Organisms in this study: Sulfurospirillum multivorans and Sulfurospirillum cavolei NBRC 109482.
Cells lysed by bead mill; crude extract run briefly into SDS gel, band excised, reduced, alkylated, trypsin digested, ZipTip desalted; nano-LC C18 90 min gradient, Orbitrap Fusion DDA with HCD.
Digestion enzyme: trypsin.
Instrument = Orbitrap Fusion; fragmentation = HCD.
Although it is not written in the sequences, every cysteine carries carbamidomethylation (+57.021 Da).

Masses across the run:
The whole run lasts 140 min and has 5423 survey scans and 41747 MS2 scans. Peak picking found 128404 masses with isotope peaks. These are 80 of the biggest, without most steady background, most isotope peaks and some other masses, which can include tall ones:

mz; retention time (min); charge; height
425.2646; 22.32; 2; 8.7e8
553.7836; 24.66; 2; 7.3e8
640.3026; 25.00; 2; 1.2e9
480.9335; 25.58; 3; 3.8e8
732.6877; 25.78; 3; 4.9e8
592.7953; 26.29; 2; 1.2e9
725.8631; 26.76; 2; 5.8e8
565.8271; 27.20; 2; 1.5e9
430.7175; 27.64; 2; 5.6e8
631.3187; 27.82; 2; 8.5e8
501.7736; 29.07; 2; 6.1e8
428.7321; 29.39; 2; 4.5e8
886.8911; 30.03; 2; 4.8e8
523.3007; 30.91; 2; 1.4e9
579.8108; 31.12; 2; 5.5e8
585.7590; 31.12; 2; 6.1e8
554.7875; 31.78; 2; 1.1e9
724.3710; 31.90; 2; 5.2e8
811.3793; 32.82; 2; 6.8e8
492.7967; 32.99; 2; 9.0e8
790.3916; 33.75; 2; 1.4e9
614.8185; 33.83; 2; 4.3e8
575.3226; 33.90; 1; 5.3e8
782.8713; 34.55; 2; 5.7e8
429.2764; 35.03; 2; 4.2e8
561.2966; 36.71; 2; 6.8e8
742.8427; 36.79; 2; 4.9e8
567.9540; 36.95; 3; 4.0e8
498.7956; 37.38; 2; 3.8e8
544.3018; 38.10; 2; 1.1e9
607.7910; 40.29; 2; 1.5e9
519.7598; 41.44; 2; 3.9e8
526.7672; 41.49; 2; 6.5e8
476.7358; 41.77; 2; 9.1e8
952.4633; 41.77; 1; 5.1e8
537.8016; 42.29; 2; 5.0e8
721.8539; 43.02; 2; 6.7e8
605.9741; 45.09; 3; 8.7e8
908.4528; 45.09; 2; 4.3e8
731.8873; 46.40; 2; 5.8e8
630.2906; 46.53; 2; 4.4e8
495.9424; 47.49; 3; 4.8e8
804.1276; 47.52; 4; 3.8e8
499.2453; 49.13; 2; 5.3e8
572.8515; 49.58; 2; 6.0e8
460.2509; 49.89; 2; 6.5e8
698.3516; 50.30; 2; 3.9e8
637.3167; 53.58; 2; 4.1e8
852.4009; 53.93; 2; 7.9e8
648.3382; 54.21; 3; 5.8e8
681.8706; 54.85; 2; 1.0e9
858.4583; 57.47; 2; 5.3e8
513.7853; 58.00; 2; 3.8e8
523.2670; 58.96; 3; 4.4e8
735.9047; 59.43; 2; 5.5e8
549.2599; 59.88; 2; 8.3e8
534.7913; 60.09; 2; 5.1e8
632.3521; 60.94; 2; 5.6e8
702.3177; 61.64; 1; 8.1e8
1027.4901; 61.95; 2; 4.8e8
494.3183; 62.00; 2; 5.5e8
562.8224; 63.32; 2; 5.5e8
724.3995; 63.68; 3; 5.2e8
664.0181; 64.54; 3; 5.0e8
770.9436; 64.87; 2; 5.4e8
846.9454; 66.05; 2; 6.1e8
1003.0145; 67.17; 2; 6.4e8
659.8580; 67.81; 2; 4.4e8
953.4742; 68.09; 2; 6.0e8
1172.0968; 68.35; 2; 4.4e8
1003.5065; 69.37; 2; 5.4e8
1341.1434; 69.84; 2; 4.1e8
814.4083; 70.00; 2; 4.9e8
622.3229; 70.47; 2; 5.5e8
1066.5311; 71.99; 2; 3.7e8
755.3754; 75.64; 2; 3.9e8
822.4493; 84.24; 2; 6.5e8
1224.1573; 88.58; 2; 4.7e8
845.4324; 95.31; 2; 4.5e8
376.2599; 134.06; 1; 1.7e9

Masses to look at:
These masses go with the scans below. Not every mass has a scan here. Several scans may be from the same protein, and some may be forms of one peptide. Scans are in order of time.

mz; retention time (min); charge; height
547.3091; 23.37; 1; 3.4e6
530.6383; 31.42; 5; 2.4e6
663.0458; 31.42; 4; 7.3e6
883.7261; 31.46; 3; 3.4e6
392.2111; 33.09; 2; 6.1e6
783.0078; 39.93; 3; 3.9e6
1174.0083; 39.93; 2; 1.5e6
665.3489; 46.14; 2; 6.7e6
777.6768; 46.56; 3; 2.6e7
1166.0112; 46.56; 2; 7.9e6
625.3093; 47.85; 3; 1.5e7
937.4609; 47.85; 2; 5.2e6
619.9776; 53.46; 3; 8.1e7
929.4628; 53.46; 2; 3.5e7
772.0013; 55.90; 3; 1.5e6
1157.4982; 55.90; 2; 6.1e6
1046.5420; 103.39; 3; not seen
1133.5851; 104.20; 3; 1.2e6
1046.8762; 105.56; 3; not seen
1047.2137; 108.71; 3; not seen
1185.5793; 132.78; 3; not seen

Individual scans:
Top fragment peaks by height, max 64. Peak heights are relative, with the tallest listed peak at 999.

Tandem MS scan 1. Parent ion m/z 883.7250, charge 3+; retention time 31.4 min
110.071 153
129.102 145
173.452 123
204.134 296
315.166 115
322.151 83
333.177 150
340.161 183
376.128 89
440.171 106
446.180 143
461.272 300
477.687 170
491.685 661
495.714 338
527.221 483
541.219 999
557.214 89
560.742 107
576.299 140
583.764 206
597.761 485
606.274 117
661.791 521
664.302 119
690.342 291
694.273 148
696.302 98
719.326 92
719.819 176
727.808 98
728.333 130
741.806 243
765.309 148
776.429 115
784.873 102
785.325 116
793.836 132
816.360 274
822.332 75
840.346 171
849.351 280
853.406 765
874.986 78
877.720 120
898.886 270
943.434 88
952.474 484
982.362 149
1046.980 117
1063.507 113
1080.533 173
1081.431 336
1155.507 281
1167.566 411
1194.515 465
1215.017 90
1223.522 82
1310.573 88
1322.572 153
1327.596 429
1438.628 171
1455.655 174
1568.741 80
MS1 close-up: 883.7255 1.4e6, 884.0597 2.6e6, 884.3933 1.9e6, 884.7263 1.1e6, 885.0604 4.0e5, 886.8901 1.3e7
Best candidate: TTHGCHAGCVIQCSQVYNDKEGK
ID confidence: 99%
Source protein: Aldehyde ferredoxin oxidoreductase (aor, A0AA86AMM1)
Marked peaks: 110.071 = immonium H | 129.102 = y1-H2O | 204.134 = y2 | 315.166 = y3-H2O | 322.151 = b3-H2O | 333.177 = y3 | 340.161 = b3 | 376.128 = QCS internal | 461.272 = y4 | 491.685 = b9²⁺ | 541.219 = b10²⁺ | 557.214 = b5 | 576.299 = y5 | 597.761 = b11²⁺ | 661.791 = b12²⁺ | 664.302 = y11²⁺ | 690.342 = y6 | 694.273 = b6 | 719.326 = y12-H2O²⁺ | 719.819 = y12-NH3²⁺ | 728.333 = y12²⁺ | 741.806 = b13²⁺ | 765.309 = b7 | 784.873 = y13²⁺ | 785.325 = b14²⁺ | 816.360 = y21³⁺ | 822.332 = b8 | 840.346 = b15-H2O²⁺ | 849.351 = b15²⁺ | 853.406 = y7 | 877.720 = p-H2O³⁺ | 898.886 = b16²⁺ | 952.474 = y8 | 982.362 = b9 | 1046.980 = y18²⁺ | 1063.507 = y9-NH3 | 1080.533 = y9 | 1081.431 = b10 | 1155.507 = y20²⁺ | 1167.566 = y10 | 1194.515 = b11 | 1215.017 = b21-NH3²⁺ | 1223.522 = b21²⁺ | 1310.573 = y11-NH3 | 1322.572 = b12 | 1327.596 = y11 | 1438.628 = y12-NH3 | 1455.655 = y12 | 1568.741 = y13

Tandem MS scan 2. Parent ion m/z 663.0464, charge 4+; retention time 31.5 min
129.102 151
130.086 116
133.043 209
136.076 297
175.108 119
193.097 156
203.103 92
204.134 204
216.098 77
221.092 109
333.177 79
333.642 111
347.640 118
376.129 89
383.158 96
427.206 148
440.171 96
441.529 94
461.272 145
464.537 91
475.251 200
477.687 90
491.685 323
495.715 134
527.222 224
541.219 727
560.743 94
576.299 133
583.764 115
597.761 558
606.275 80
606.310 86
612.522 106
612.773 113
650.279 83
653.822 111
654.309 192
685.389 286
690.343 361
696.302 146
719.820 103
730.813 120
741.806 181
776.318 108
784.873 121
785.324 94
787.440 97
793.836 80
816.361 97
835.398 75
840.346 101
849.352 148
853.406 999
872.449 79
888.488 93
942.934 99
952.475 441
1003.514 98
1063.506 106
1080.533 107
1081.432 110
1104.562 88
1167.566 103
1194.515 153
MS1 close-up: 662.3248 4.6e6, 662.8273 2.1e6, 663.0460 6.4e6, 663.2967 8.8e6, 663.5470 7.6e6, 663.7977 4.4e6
Same neutral mass as scan 1, in a different charge state and at about the same time. Recurring here: that scan's y5, y6, y7, y8, y9, y10, y13²⁺ and y21³⁺.
Best candidate: TTHGCHAGCVIQCSQVYNDKEGK
ID confidence: 99%
Source protein: Aldehyde ferredoxin oxidoreductase (aor, A0AA86AMM1)
Marked peaks: 129.102 = y1-H2O | 130.086 = y1-NH3 | 133.043 = immonium C(cam) | 136.076 = immonium Y | 175.108 = a2 | 203.103 = b2 | 204.134 = y2 | 216.098 = SQ internal | 333.177 = y3 | 347.640 = b6²⁺ | 376.129 = QCS internal | 383.158 = b7²⁺ | 427.206 = y7²⁺ | 441.529 = b12³⁺ | 461.272 = y4 | 491.685 = b9²⁺ | 541.219 = b10²⁺ | 576.299 = y5 | 597.761 = b11²⁺ | 612.522 = y21⁴⁺ | 612.773 = y21⁴⁺ isotope | 690.343 = y6 | 719.820 = y12-NH3²⁺ | 741.806 = b13²⁺ | 776.318 = b14-H2O²⁺ | 784.873 = y13²⁺ | 785.324 = b14²⁺ | 816.361 = y21³⁺ | 835.398 = y7-H2O | 840.346 = b15-H2O²⁺ | 849.352 = b15²⁺ | 853.406 = y7 | 942.934 = y16²⁺ | 952.475 = y8 | 1063.506 = y9-NH3 | 1080.533 = y9 | 1081.432 = b10 | 1167.566 = y10 | 1194.515 = b11

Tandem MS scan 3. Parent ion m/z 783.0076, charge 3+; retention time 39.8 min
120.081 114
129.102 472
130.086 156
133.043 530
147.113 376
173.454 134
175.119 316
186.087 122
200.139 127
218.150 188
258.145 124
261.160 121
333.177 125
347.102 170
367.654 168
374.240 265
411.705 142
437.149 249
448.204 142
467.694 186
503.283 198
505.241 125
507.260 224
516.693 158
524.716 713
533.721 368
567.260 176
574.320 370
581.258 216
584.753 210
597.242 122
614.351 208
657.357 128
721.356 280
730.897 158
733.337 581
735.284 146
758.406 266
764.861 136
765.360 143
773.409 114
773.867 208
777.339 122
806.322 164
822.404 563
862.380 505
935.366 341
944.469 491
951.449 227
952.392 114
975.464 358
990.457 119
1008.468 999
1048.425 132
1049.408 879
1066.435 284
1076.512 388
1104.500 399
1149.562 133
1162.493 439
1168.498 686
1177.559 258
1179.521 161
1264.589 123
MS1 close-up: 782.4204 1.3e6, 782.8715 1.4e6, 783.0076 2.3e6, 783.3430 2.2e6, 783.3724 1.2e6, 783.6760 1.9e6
Best candidate: QGNWEHAENICGETM[Oxidation]AENIK
ID confidence: 99%
Source protein: Aldehyde ferredoxin oxidoreductase (aor, A0AA86AMM1)
Marked peaks: 129.102 = y1-H2O | 130.086 = y1-NH3 | 133.043 = immonium C(cam) | 147.113 = y1 | 186.087 = b2 | 347.102 = CGE internal | 367.654 = b6-H2O²⁺ | 374.240 = y3 | 411.705 = y7²⁺ | 467.694 = b8-H2O²⁺ | 503.283 = y4 | 524.716 = b9-H2O²⁺ | 533.721 = b9²⁺ | 574.320 = y5 | 581.258 = b10-H2O²⁺ | 584.753 = y10²⁺ | 597.242 = b5-H2O | 657.357 = y6-CH4SO | 721.356 = y6 | 735.284 = b6-NH3 | 758.406 = y7-CH4SO | 777.339 = p-NH3³⁺ | 806.322 = b7-NH3 | 822.404 = y7 | 935.366 = b8-NH3 | 944.469 = y9-CH4SO | 951.449 = y8 | 952.392 = b8 | 990.457 = y9-H2O | 1008.468 = y9 | 1048.425 = b9-H2O | 1049.408 = b9-NH3 | 1066.435 = b9 | 1104.500 = y10-CH4SO | 1162.493 = b10-NH3 | 1168.498 = y10 | 1179.521 = b10
Probable co-eluting peptide: VGSGSTTLEGEVDDAK (2+, m/z 782.87): 218.150 = y2 | 333.177 = y3 | 448.204 = y4 | 733.337 = y7 | 862.380 = y8 | 975.464 = y9 | 1076.512 = y10 | 1177.559 = y11 | 1264.589 = y12

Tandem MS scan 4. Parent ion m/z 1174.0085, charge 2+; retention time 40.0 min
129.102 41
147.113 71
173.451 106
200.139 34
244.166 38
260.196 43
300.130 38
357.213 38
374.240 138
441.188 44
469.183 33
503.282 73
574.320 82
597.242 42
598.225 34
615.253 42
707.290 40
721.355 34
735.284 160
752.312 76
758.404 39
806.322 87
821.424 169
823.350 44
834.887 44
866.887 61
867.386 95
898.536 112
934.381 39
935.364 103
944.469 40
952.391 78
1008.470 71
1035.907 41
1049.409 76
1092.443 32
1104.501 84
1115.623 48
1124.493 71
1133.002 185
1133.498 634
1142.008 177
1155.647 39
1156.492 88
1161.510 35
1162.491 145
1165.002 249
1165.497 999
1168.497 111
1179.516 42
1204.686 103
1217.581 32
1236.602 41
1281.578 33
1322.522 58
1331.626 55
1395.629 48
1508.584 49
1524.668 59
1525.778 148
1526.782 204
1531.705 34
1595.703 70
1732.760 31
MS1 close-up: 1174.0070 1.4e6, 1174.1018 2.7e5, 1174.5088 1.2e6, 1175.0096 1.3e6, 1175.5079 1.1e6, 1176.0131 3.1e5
The same neutral mass as scan 3, in a different charge state and at about the same time. Shared peaks include scan 3's b10, y1, y3, y4, y5, y6, y9 and y10.
Best candidate: QGNWEHAENICGETM[Oxidation]AENIK
ID confidence: 99%
Source protein: Aldehyde ferredoxin oxidoreductase (aor, A0AA86AMM1)
Marked peaks: 129.102 = y1-H2O | 147.113 = y1 | 260.196 = y2 | 300.130 = b3 | 357.213 = y3-NH3 | 374.240 = y3 | 469.183 = b4-NH3 | 503.282 = y4 | 574.320 = y5 | 597.242 = b5-H2O | 598.225 = b5-NH3 | 615.253 = b5 | 721.355 = y6 | 735.284 = b6-NH3 | 752.312 = b6 | 758.404 = y7-CH4SO | 806.322 = b7-NH3 | 823.350 = b7 | 834.887 = y15-CH4SO²⁺ | 866.887 = y15²⁺ | 867.386 = y15²⁺ isotope | 934.381 = b8-H2O | 935.364 = b8-NH3 | 944.469 = y9-CH4SO | 952.391 = b8 | 1008.470 = y9 | 1035.907 = b18-NH3²⁺ | 1049.409 = b9-NH3 | 1092.443 = b19-NH3²⁺ | 1104.501 = y10-CH4SO | 1142.008 = p-CH4SO²⁺ | 1161.510 = b10-H2O | 1162.491 = b10-NH3 | 1165.002 = p-H2O²⁺ | 1165.497 = p-NH3²⁺ | 1168.497 = y10 | 1179.516 = b10 | 1217.581 = y11-CH4SO | 1281.578 = y11 | 1322.522 = b11-NH3 | 1331.626 = y12-CH4SO | 1395.629 = y12 | 1508.584 = b13-NH3 | 1524.668 = y13 | 1531.705 = y14-CH4SO | 1595.703 = y14 | 1732.760 = y15

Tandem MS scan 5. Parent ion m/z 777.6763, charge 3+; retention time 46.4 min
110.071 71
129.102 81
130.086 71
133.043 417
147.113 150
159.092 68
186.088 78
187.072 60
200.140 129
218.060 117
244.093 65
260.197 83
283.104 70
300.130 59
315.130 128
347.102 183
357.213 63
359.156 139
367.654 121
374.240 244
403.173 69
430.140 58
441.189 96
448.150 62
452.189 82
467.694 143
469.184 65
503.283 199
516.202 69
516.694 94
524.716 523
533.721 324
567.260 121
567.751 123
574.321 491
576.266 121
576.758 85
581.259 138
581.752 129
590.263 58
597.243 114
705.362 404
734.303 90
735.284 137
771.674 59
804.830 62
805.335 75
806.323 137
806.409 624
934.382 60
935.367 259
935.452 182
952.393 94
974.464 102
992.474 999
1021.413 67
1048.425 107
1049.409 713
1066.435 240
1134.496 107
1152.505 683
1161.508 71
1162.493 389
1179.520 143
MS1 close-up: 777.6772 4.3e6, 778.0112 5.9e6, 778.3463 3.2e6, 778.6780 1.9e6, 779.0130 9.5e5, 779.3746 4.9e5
Compared with scan 3, this peptide measures about 15.99 Da lighter. The peaks in common include scan 3's b8, b9, b9²⁺, b10, y1, y3, y4 and y5. Shifted by that mass: that scan's y6 to 705.362, y7 to 806.409, y8 to 935.452, y9 to 992.474, y10 to 1152.505.
Best candidate: QGNWEHAENICGETMAENIK
ID confidence: 99%
Source protein: Aldehyde ferredoxin oxidoreductase (aor, A0AA86AMM1)
Marked peaks: 110.071 = immonium H | 129.102 = y1-H2O | 130.086 = y1-NH3 | 133.043 = immonium C(cam) | 147.113 = y1 | 159.092 = immonium W | 186.088 = b2 | 187.072 = GE internal | 218.060 = CG internal | 244.093 = EN internal | 260.197 = y2 | 283.104 = b3-NH3 | 300.130 = b3 | 315.130 = AEN internal | 347.102 = CGE internal | 357.213 = y3-NH3 | 367.654 = b6-H2O²⁺ | 374.240 = y3 | 403.173 = b7-H2O²⁺ | 448.150 = CGET internal | 452.189 = HAEN internal | 467.694 = b8-H2O²⁺ | 469.184 = b4-NH3 | 503.283 = y4 | 524.716 = b9-H2O²⁺ | 533.721 = b9²⁺ | 567.751 = y10-H2O²⁺ | 574.321 = y5 | 576.758 = y10²⁺ | 581.259 = b10-H2O²⁺ | 581.752 = b10-NH3²⁺ | 590.263 = b10²⁺ | 597.243 = b5-H2O | 705.362 = y6 | 734.303 = b6-H2O | 735.284 = b6-NH3 | 771.674 = p-H2O³⁺ | 804.830 = b14-H2O²⁺ | 805.335 = b7-H2O | 806.323 = b7-NH3 | 806.409 = y7 | 934.382 = b8-H2O | 935.367 = b8-NH3 | 935.452 = y8 | 952.393 = b8 | 974.464 = y9-H2O | 992.474 = y9 | 1048.425 = b9-H2O | 1049.409 = b9-NH3 | 1066.435 = b9 | 1134.496 = y10-H2O | 1152.505 = y10 | 1161.508 = b10-H2O | 1162.493 = b10-NH3 | 1179.520 = b10

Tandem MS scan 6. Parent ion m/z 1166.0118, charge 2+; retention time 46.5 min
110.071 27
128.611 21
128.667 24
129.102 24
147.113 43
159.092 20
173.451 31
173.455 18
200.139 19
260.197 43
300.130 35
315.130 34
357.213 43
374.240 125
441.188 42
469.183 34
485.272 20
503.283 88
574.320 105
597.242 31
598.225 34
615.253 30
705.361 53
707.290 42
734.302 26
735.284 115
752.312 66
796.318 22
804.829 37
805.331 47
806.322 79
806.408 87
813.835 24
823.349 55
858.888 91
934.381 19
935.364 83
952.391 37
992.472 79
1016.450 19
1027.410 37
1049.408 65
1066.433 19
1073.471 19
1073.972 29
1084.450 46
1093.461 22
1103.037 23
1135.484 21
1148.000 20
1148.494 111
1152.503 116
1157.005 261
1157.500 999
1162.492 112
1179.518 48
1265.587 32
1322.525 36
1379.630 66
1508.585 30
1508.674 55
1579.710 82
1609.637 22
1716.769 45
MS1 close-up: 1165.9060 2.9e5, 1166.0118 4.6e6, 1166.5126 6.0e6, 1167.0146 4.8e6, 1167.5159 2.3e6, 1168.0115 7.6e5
The same neutral mass as scan 5, at another charge and at about the same time. Shared peaks include that scan's y2, y3, y4, y5, y6, y7, y9 and y10.
Best candidate: QGNWEHAENICGETMAENIK
ID confidence: 99%
Source protein: Aldehyde ferredoxin oxidoreductase (aor, A0AA86AMM1)
Marked peaks: 110.071 = immonium H | 129.102 = y1-H2O | 147.113 = y1 | 159.092 = immonium W | 260.197 = y2 | 300.130 = b3 | 315.130 = AEN internal | 357.213 = y3-NH3 | 374.240 = y3 | 469.183 = b4-NH3 | 485.272 = y4-H2O | 503.283 = y4 | 574.320 = y5 | 597.242 = b5-H2O | 598.225 = b5-NH3 | 615.253 = b5 | 705.361 = y6 | 734.302 = b6-H2O | 735.284 = b6-NH3 | 752.312 = b6 | 804.829 = b14-H2O²⁺ | 805.331 = b7-H2O | 806.322 = b7-NH3 | 806.408 = y7 | 813.835 = b14²⁺ | 823.349 = b7 | 858.888 = y15²⁺ | 934.381 = b8-H2O | 935.364 = b8-NH3 | 952.391 = b8 | 992.472 = y9 | 1016.450 = y17²⁺ | 1027.410 = b18-H2O²⁺ | 1049.408 = b9-NH3 | 1066.433 = b9 | 1073.471 = y18²⁺ | 1073.972 = y18²⁺ isotope | 1084.450 = b19-NH3²⁺ | 1093.461 = y19-NH3²⁺ | 1135.484 = y10-NH3 | 1152.503 = y10 | 1157.005 = p-H2O²⁺ | 1157.500 = p-NH3²⁺ | 1162.492 = b10-NH3 | 1179.518 = b10 | 1265.587 = y11 | 1322.525 = b11-NH3 | 1379.630 = y12 | 1508.585 = b13-NH3 | 1508.674 = y13 | 1579.710 = y14 | 1609.637 = b14-NH3 | 1716.769 = y15

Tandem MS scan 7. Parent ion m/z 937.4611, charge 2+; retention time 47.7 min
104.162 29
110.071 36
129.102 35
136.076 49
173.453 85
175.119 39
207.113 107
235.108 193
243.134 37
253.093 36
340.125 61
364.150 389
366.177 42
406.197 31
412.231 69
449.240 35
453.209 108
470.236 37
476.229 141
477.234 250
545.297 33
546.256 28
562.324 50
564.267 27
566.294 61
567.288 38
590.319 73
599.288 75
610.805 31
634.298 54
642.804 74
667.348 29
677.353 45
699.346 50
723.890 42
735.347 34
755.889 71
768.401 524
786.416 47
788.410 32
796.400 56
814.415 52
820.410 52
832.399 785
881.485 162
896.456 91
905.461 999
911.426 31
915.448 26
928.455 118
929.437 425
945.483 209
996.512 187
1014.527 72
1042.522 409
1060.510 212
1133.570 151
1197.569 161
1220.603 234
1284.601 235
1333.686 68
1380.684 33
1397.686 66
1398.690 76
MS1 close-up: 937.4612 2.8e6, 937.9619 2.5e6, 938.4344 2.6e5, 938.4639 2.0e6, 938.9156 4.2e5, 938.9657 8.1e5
Best candidate: AYELLSHDIPTGTPM[Oxidation]GR
ID confidence: 99%
Source protein: Aldehyde ferredoxin oxidoreductase (aor, A0AA86AMM1)
Marked peaks: 110.071 = immonium H | 136.076 = immonium Y | 175.119 = y1 | 207.113 = a2 | 235.108 = b2 | 243.134 = EL internal | 253.093 = HD internal | 340.125 = SHD internal | 364.150 = b3 | 366.177 = HDI internal | 406.197 = YEL internal | 412.231 = y4-CH4SO | 449.240 = a4 | 453.209 = LSHD internal | 476.229 = y4 | 477.234 = b4 | 562.324 = a5 | 567.288 = y11-CH4SO²⁺ | 590.319 = b5 | 599.288 = y11²⁺ | 610.805 = y12-CH4SO²⁺ | 634.298 = y6 | 642.804 = y12²⁺ | 667.348 = y13-CH4SO²⁺ | 677.353 = b6 | 699.346 = y13²⁺ | 723.890 = y14-CH4SO²⁺ | 735.347 = y7 | 755.889 = y14²⁺ | 768.401 = y8-CH4SO | 786.416 = a7 | 788.410 = y15-CH4SO²⁺ | 796.400 = b7-H2O | 814.415 = b7 | 820.410 = y15²⁺ | 832.399 = y8 | 881.485 = y9-CH4SO | 905.461 = p-CH4SO²⁺ | 911.426 = b8-H2O | 928.455 = p-H2O²⁺ | 929.437 = b8 | 945.483 = y9 | 996.512 = y10-CH4SO | 1014.527 = a9 | 1042.522 = b9 | 1060.510 = y10 | 1133.570 = y11-CH4SO | 1197.569 = y11 | 1220.603 = y12-CH4SO | 1284.601 = y12 | 1333.686 = y13-CH4SO | 1380.684 = b13-H2O | 1397.686 = y13 | 1398.690 = b13

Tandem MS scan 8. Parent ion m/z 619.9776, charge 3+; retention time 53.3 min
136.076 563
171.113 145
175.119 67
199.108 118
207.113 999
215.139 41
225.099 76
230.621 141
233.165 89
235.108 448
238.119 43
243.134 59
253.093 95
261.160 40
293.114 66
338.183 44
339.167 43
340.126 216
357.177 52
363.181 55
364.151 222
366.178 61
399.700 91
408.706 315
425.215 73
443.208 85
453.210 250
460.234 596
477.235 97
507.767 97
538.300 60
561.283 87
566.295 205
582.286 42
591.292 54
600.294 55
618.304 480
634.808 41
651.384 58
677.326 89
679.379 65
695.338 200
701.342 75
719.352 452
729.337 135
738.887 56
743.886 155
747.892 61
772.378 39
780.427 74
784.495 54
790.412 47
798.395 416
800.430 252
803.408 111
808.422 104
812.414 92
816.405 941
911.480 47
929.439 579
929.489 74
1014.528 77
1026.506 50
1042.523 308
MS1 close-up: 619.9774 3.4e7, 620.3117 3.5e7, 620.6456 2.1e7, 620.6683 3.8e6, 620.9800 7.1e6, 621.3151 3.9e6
Against scan 7, this peptide measures about 16.00 Da lighter. Shared peaks include scan 7's b2, b3, b4, b8, b9 and y1. Moved by the same mass: that scan's y4 to 460.234, y6 to 618.304, y7 to 719.352, y8 to 816.405, y9 to 929.489.
Best candidate: AYELLSHDIPTGTPMGR
ID confidence: 99%
Source protein: Aldehyde ferredoxin oxidoreductase (aor, A0AA86AMM1)
Marked peaks: 136.076 = immonium Y | 171.113 = PT-CO internal | 175.119 = y1 | 199.108 = PT internal | 207.113 = a2 | 215.139 = EL-CO internal | 225.099 = SH internal | 230.621 = y4²⁺ | 235.108 = b2 | 243.134 = EL internal | 253.093 = HD internal | 293.114 = YE internal | 338.183 = LSH internal | 340.126 = SHD internal | 357.177 = PTGT internal | 363.181 = y3 | 364.151 = b3 | 366.178 = HDI internal | 399.700 = y8-H2O²⁺ | 408.706 = y8²⁺ | 443.208 = y4-NH3 | 453.210 = LSHD internal | 460.234 = y4 | 477.235 = b4 | 561.283 = y5 | 582.286 = y11-H2O²⁺ | 591.292 = y11²⁺ | 600.294 = y6-H2O | 618.304 = y6 | 634.808 = y12²⁺ | 701.342 = y7-H2O | 719.352 = y7 | 738.887 = y14-H2O²⁺ | 747.892 = y14²⁺ | 798.395 = y8-H2O | 803.408 = y15-H2O²⁺ | 812.414 = y15²⁺ | 816.405 = y8 | 911.480 = y9-H2O | 929.439 = b8 | 929.489 = y9 | 1014.528 = a9 | 1026.506 = y10-H2O | 1042.523 = b9

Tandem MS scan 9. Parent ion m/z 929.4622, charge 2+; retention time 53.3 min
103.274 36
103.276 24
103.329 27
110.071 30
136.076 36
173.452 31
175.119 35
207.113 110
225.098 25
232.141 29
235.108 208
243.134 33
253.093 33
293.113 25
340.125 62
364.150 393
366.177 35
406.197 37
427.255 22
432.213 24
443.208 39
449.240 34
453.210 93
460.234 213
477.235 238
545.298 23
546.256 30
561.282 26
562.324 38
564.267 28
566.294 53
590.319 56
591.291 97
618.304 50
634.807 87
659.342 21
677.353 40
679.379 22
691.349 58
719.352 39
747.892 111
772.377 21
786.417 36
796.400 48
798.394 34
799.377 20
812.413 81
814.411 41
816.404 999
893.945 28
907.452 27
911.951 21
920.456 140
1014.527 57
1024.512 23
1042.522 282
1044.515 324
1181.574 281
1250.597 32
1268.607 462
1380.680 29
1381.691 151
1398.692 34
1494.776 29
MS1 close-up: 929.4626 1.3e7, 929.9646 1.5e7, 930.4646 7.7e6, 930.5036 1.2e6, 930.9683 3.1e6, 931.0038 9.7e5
The same neutral mass as scan 8, in a different charge state and at about the same time. The peaks in common include scan 8's y5, y6, y7, y8, y11²⁺, y12²⁺, y14²⁺ and y15²⁺.
Best candidate: AYELLSHDIPTGTPMGR
ID confidence: 99%
Source protein: Aldehyde ferredoxin oxidoreductase (aor, A0AA86AMM1)
Marked peaks: 110.071 = immonium H | 136.076 = immonium Y | 175.119 = y1 | 207.113 = a2 | 225.098 = SH internal | 232.141 = y2 | 235.108 = b2 | 243.134 = EL internal | 253.093 = HD internal | 293.113 = YE internal | 340.125 = SHD internal | 364.150 = b3 | 366.177 = HDI internal | 406.197 = YEL internal | 443.208 = y4-NH3 | 449.240 = a4 | 453.210 = LSHD internal | 460.234 = y4 | 477.235 = b4 | 561.282 = y5 | 562.324 = a5 | 590.319 = b5 | 591.291 = y11²⁺ | 618.304 = y6 | 634.807 = y12²⁺ | 659.342 = b6-H2O | 677.353 = b6 | 691.349 = y13²⁺ | 719.352 = y7 | 747.892 = y14²⁺ | 786.417 = a7 | 796.400 = b7-H2O | 798.394 = y8-H2O | 799.377 = y8-NH3 | 812.413 = y15²⁺ | 814.411 = b7 | 816.404 = y8 | 893.945 = y16²⁺ | 920.456 = p-H2O²⁺ | 1014.527 = a9 | 1024.512 = b9-H2O | 1042.522 = b9 | 1044.515 = y10 | 1181.574 = y11 | 1250.597 = y12-H2O | 1268.607 = y12 | 1380.680 = b13-H2O | 1381.691 = y13 | 1398.692 = b13 | 1494.776 = y14

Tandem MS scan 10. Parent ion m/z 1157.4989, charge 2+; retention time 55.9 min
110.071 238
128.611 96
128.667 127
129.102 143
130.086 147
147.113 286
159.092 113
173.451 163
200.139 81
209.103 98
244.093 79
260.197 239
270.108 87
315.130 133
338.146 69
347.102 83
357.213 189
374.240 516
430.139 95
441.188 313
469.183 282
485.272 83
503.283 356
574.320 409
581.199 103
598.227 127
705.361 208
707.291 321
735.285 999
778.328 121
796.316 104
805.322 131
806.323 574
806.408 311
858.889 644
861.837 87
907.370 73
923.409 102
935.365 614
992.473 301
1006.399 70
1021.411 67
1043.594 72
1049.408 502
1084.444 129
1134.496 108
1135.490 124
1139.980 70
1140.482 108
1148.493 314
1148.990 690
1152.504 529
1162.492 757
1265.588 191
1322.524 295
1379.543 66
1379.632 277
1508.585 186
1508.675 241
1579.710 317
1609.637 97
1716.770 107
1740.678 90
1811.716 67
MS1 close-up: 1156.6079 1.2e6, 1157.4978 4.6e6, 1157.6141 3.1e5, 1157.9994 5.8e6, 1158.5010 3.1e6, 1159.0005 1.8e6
Relative to scan 5, the neutral mass is about 17.02 Da lighter. The peaks in common include scan 5's y2, y3, y4, y5, y6, y7, y9 and y10. Moved by the same mass: that scan's b8 to 935.365, b9 to 1049.408, b10 to 1162.492.
Best candidate: [Gln->pyro-Glu]-QGNWEHAENICGETMAENIK
ID confidence: 99%
Source protein: Aldehyde ferredoxin oxidoreductase (aor, A0AA86AMM1)
Marked peaks: 110.071 = immonium H | 129.102 = y1-H2O | 130.086 = y1-NH3 | 147.113 = y1 | 159.092 = immonium W | 209.103 = HA internal | 244.093 = EN internal | 260.197 = y2 | 315.130 = AEN internal | 338.146 = EHA internal | 347.102 = CGE internal | 357.213 = y3-NH3 | 374.240 = y3 | 441.188 = a4 | 469.183 = b4 | 485.272 = y4-H2O | 503.283 = y4 | 574.320 = y5 | 581.199 = b5-NH3 | 598.227 = b5 | 705.361 = y6 | 707.291 = a6 | 735.285 = b6 | 778.328 = a7 | 796.316 = b14-H2O²⁺ | 805.322 = b14²⁺ | 806.323 = b7 | 806.408 = y7 | 858.889 = y15²⁺ | 861.837 = b15-H2O²⁺ | 907.370 = a8 | 923.409 = y16²⁺ | 935.365 = b8 | 992.473 = y9 | 1021.411 = a9 | 1049.408 = b9 | 1084.444 = b19²⁺ | 1134.496 = y10-H2O | 1135.490 = y10-H2O isotope | 1148.493 = p-H2O²⁺ | 1148.990 = p-NH3²⁺ | 1152.504 = y10 | 1162.492 = b10 | 1265.588 = y11 | 1322.524 = b11 | 1379.543 = b12 | 1379.632 = y12 | 1508.585 = b13 | 1508.675 = y13 | 1579.710 = y14 | 1609.637 = b14 | 1716.770 = y15 | 1740.678 = b15 | 1811.716 = b16

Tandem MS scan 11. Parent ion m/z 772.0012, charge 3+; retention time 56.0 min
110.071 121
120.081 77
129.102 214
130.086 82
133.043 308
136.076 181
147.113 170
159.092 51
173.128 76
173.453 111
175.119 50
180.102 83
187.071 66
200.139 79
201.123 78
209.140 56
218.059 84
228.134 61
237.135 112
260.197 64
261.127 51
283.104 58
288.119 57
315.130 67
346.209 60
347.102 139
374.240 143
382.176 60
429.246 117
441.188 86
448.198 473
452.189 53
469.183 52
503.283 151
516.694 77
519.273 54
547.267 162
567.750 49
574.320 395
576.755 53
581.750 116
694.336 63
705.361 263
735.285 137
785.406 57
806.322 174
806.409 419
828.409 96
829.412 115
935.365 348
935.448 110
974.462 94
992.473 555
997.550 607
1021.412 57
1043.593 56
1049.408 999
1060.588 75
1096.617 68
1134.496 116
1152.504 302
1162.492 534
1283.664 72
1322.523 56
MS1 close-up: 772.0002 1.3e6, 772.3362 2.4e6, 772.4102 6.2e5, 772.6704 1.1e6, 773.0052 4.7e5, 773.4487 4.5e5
Same neutral mass as scan 10, at another charge and at about the same time. Shared peaks include scan 10's y2, y3, y4, y5, y6, y7, y9 and y10.
Best candidate: [Gln->pyro-Glu]-QGNWEHAENICGETMAENIK
ID confidence: 99%
Source protein: Aldehyde ferredoxin oxidoreductase (aor, A0AA86AMM1)
Marked peaks: 110.071 = immonium H | 129.102 = y1-H2O | 130.086 = y1-NH3 | 133.043 = immonium C(cam) | 147.113 = y1 | 159.092 = immonium W | 187.071 = GE internal | 200.139 = NI-CO internal | 218.059 = CG internal | 228.134 = NI internal | 260.197 = y2 | 283.104 = b3 | 288.119 = GET internal | 315.130 = AEN internal | 347.102 = CGE internal | 374.240 = y3 | 441.188 = a4 | 452.189 = HAEN internal | 469.183 = b4 | 503.283 = y4 | 516.694 = b9-NH3²⁺ | 567.750 = y10-H2O²⁺ | 574.320 = y5 | 576.755 = y10²⁺ | 581.750 = b10²⁺ | 705.361 = y6 | 735.285 = b6 | 806.322 = b7 | 806.409 = y7 | 935.365 = b8 | 935.448 = y8 | 974.462 = y9-H2O | 992.473 = y9 | 1021.412 = a9 | 1049.408 = b9 | 1134.496 = y10-H2O | 1152.504 = y10 | 1162.492 = b10 | 1322.523 = b11

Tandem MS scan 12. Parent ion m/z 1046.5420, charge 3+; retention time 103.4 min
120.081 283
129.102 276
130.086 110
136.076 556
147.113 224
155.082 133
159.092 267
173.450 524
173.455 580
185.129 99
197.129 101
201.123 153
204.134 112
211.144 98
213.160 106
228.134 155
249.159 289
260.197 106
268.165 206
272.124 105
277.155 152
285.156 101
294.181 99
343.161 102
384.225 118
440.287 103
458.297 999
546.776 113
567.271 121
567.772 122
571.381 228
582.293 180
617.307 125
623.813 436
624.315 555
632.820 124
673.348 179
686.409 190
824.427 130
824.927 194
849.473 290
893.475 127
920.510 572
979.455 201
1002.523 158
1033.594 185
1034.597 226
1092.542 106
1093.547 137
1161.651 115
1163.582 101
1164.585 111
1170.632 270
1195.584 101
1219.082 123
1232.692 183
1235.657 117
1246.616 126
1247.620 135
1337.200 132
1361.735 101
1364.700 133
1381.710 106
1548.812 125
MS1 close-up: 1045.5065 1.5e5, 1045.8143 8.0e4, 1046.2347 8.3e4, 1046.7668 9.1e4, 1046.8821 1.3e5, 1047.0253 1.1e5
Best candidate: YLTSGFEYETIWALGAHLGIQDLDLIAK
ID confidence: 60%
Source protein: Aldehyde ferredoxin oxidoreductase (aor, A0AA86AMM1), if the peptide is right
Marked peaks: 120.081 = immonium F | 129.102 = y1-H2O | 130.086 = y1-NH3 | 136.076 = immonium Y | 147.113 = y1 | 159.092 = immonium W | 201.123 = y2-NH3 | 249.159 = a2 | 277.155 = b2 | 1161.651 = y21-H2O²⁺ | 1170.632 = y21²⁺ | 1337.200 = y24²⁺

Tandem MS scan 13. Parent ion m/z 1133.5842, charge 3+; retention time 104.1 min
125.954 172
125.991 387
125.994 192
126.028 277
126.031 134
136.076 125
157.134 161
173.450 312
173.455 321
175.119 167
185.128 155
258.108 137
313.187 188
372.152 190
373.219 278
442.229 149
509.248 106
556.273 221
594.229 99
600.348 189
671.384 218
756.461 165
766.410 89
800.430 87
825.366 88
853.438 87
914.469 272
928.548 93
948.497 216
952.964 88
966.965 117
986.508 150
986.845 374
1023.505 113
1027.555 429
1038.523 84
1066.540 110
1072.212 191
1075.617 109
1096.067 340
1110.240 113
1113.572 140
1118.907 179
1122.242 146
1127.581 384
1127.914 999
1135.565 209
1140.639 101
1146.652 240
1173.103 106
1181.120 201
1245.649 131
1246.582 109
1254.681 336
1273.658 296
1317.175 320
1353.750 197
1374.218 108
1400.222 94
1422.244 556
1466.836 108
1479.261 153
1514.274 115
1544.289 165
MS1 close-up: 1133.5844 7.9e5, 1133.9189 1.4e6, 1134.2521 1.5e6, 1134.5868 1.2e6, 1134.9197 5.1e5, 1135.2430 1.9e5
Best candidate: unidentified

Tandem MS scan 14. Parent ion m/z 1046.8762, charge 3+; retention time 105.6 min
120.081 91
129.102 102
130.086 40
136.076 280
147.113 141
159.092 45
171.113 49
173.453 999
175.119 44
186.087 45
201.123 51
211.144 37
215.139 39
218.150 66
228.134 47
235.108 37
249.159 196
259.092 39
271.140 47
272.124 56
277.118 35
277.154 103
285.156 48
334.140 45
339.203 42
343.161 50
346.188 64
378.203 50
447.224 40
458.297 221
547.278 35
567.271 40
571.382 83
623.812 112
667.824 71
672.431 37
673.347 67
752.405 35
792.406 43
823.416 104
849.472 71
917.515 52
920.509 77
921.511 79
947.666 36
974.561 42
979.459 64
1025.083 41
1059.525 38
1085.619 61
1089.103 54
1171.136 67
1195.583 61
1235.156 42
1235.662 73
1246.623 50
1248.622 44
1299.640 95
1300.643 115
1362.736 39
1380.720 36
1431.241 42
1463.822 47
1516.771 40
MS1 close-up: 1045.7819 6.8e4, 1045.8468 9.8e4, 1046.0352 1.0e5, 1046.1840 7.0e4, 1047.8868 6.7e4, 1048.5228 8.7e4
Best candidate: YLTSGFEYETIWALGAHLGIQDLDLIAK isolated at M+1
ID confidence: 90%
Source protein: Aldehyde ferredoxin oxidoreductase (aor, A0AA86AMM1)
Marked peaks: 120.081 = immonium F | 129.102 = y1-H2O | 130.086 = y1-NH3 | 136.076 = immonium Y | 147.113 = y1 | 159.092 = immonium W | 201.123 = y2-NH3 | 218.150 = y2 | 249.159 = a2 | 277.154 = b2 | 334.140 = GFE internal | 378.203 = b3 | 447.224 = b4-H2O | 672.431 = y6 | 917.515 = y17²⁺ | 1085.619 = y10 | 1089.103 = y20²⁺ | 1235.156 = y22²⁺ | 1235.662 = y22²⁺ isotope | 1380.720 = y25²⁺ | 1431.241 = y26²⁺ | 1463.822 = y14

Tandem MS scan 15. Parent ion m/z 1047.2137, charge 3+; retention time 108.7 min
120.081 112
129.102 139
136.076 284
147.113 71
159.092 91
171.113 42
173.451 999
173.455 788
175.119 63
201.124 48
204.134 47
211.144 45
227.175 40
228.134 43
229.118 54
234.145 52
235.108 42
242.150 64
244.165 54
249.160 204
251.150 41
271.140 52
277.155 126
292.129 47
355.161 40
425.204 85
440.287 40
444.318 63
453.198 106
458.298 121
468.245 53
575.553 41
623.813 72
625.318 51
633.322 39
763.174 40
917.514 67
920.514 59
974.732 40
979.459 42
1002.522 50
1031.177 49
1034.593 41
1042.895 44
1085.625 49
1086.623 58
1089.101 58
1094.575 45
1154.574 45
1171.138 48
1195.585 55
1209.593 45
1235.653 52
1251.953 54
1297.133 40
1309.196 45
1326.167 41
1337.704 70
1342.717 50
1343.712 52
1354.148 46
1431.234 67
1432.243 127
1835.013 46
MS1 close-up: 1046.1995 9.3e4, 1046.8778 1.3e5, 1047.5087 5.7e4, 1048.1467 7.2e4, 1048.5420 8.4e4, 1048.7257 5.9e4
Best candidate: YLTSGFEYETIWALGAHLGIQDLDLIAK isolated at M+2
ID confidence: 60%
Source protein: Aldehyde ferredoxin oxidoreductase (aor, A0AA86AMM1), if the peptide is right
Marked peaks: 120.081 = immonium F | 129.102 = y1-H2O | 136.076 = immonium Y | 147.113 = y1 | 159.092 = immonium W | 201.124 = y2-NH3 | 242.150 = ALG internal | 249.160 = a2 | 277.155 = b2 | 292.129 = SGF internal | 444.318 = y4 | 917.514 = y17²⁺ | 1085.625 = y10 | 1086.623 = y10 isotope | 1089.101 = y20²⁺ | 1431.234 = y26²⁺

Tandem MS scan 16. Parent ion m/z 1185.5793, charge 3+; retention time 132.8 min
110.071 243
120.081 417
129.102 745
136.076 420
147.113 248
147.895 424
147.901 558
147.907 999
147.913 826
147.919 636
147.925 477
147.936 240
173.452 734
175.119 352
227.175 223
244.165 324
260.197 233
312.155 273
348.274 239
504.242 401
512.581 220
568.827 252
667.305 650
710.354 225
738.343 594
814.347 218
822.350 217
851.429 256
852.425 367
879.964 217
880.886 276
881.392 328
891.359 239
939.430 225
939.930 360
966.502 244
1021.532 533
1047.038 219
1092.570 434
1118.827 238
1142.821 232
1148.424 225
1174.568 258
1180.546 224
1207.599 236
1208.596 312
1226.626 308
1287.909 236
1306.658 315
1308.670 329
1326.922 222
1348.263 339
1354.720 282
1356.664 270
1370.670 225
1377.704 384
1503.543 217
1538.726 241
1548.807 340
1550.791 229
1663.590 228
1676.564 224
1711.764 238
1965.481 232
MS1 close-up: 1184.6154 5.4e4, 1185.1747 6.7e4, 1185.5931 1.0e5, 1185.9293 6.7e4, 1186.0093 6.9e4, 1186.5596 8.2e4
Best candidate: MDGLM[Oxidation]DDLGVDSIETSVVLGLAVDAGILAYGDGQK isolated at M+1
ID confidence: 80%
Other possibilities: M[Oxidation]DGLMDDLGVDSIETSVVLGLAVDAGILAYGDGQK isolated at M+1 5%
Source protein: Aldehyde ferredoxin oxidoreductase (aor, A0AA86AMM1)
Marked peaks, taking the likeliest candidate: 129.102 = y1-H2O | 136.076 = immonium Y | 147.113 = y1 | 504.242 = y5 | 667.305 = y6 | 738.343 = y7 | 851.429 = y8 | 852.425 = y8 isotope | 1021.532 = y10 | 1092.570 = y11 | 1207.599 = y12 | 1208.596 = y12 isotope | 1306.658 = y13 | 1377.704 = y14

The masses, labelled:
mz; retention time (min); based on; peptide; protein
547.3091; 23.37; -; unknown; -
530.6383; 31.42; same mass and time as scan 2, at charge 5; TTHGCHAGCVIQCSQVYNDKEGK; aor
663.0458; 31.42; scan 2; TTHGCHAGCVIQCSQVYNDKEGK; aor
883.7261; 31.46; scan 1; TTHGCHAGCVIQCSQVYNDKEGK; aor
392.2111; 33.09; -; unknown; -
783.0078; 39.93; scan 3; QGNWEHAENICGETM[Oxidation]AENIK; aor
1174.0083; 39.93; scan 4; QGNWEHAENICGETM[Oxidation]AENIK; aor
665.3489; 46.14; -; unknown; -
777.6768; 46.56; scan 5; QGNWEHAENICGETMAENIK; aor
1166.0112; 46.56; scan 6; QGNWEHAENICGETMAENIK; aor
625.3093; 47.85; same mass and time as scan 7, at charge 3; AYELLSHDIPTGTPM[Oxidation]GR; aor
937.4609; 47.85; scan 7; AYELLSHDIPTGTPM[Oxidation]GR; aor
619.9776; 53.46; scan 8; AYELLSHDIPTGTPMGR; aor
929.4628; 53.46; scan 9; AYELLSHDIPTGTPMGR; aor
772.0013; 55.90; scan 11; [Gln->pyro-Glu]-QGNWEHAENICGETMAENIK; aor
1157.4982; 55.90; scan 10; [Gln->pyro-Glu]-QGNWEHAENICGETMAENIK; aor
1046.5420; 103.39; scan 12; YLTSGFEYETIWALGAHLGIQDLDLIAK (uncertain); aor, if the peptide is right
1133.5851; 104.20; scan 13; unknown; -
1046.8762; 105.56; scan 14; YLTSGFEYETIWALGAHLGIQDLDLIAK isolated at M+1; aor
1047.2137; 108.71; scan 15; YLTSGFEYETIWALGAHLGIQDLDLIAK isolated at M+2 (uncertain); aor, if the peptide is right
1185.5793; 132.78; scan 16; MDGLM[Oxidation]DDLGVDSIETSVVLGLAVDAGILAYGDGQK isolated at M+1 (site uncertain); aor

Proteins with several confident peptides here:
- Scans 1, 2, 3, 4, 5, 6, 7, 8, 9, 10, 11, 14 and 16: 5 peptides of Aldehyde ferredoxin oxidoreductase (aor, A0AA86AMM1). These scans cover residues 266-285 and 291-393 of its 578 residues. Scans 12 and 15 may belong here too.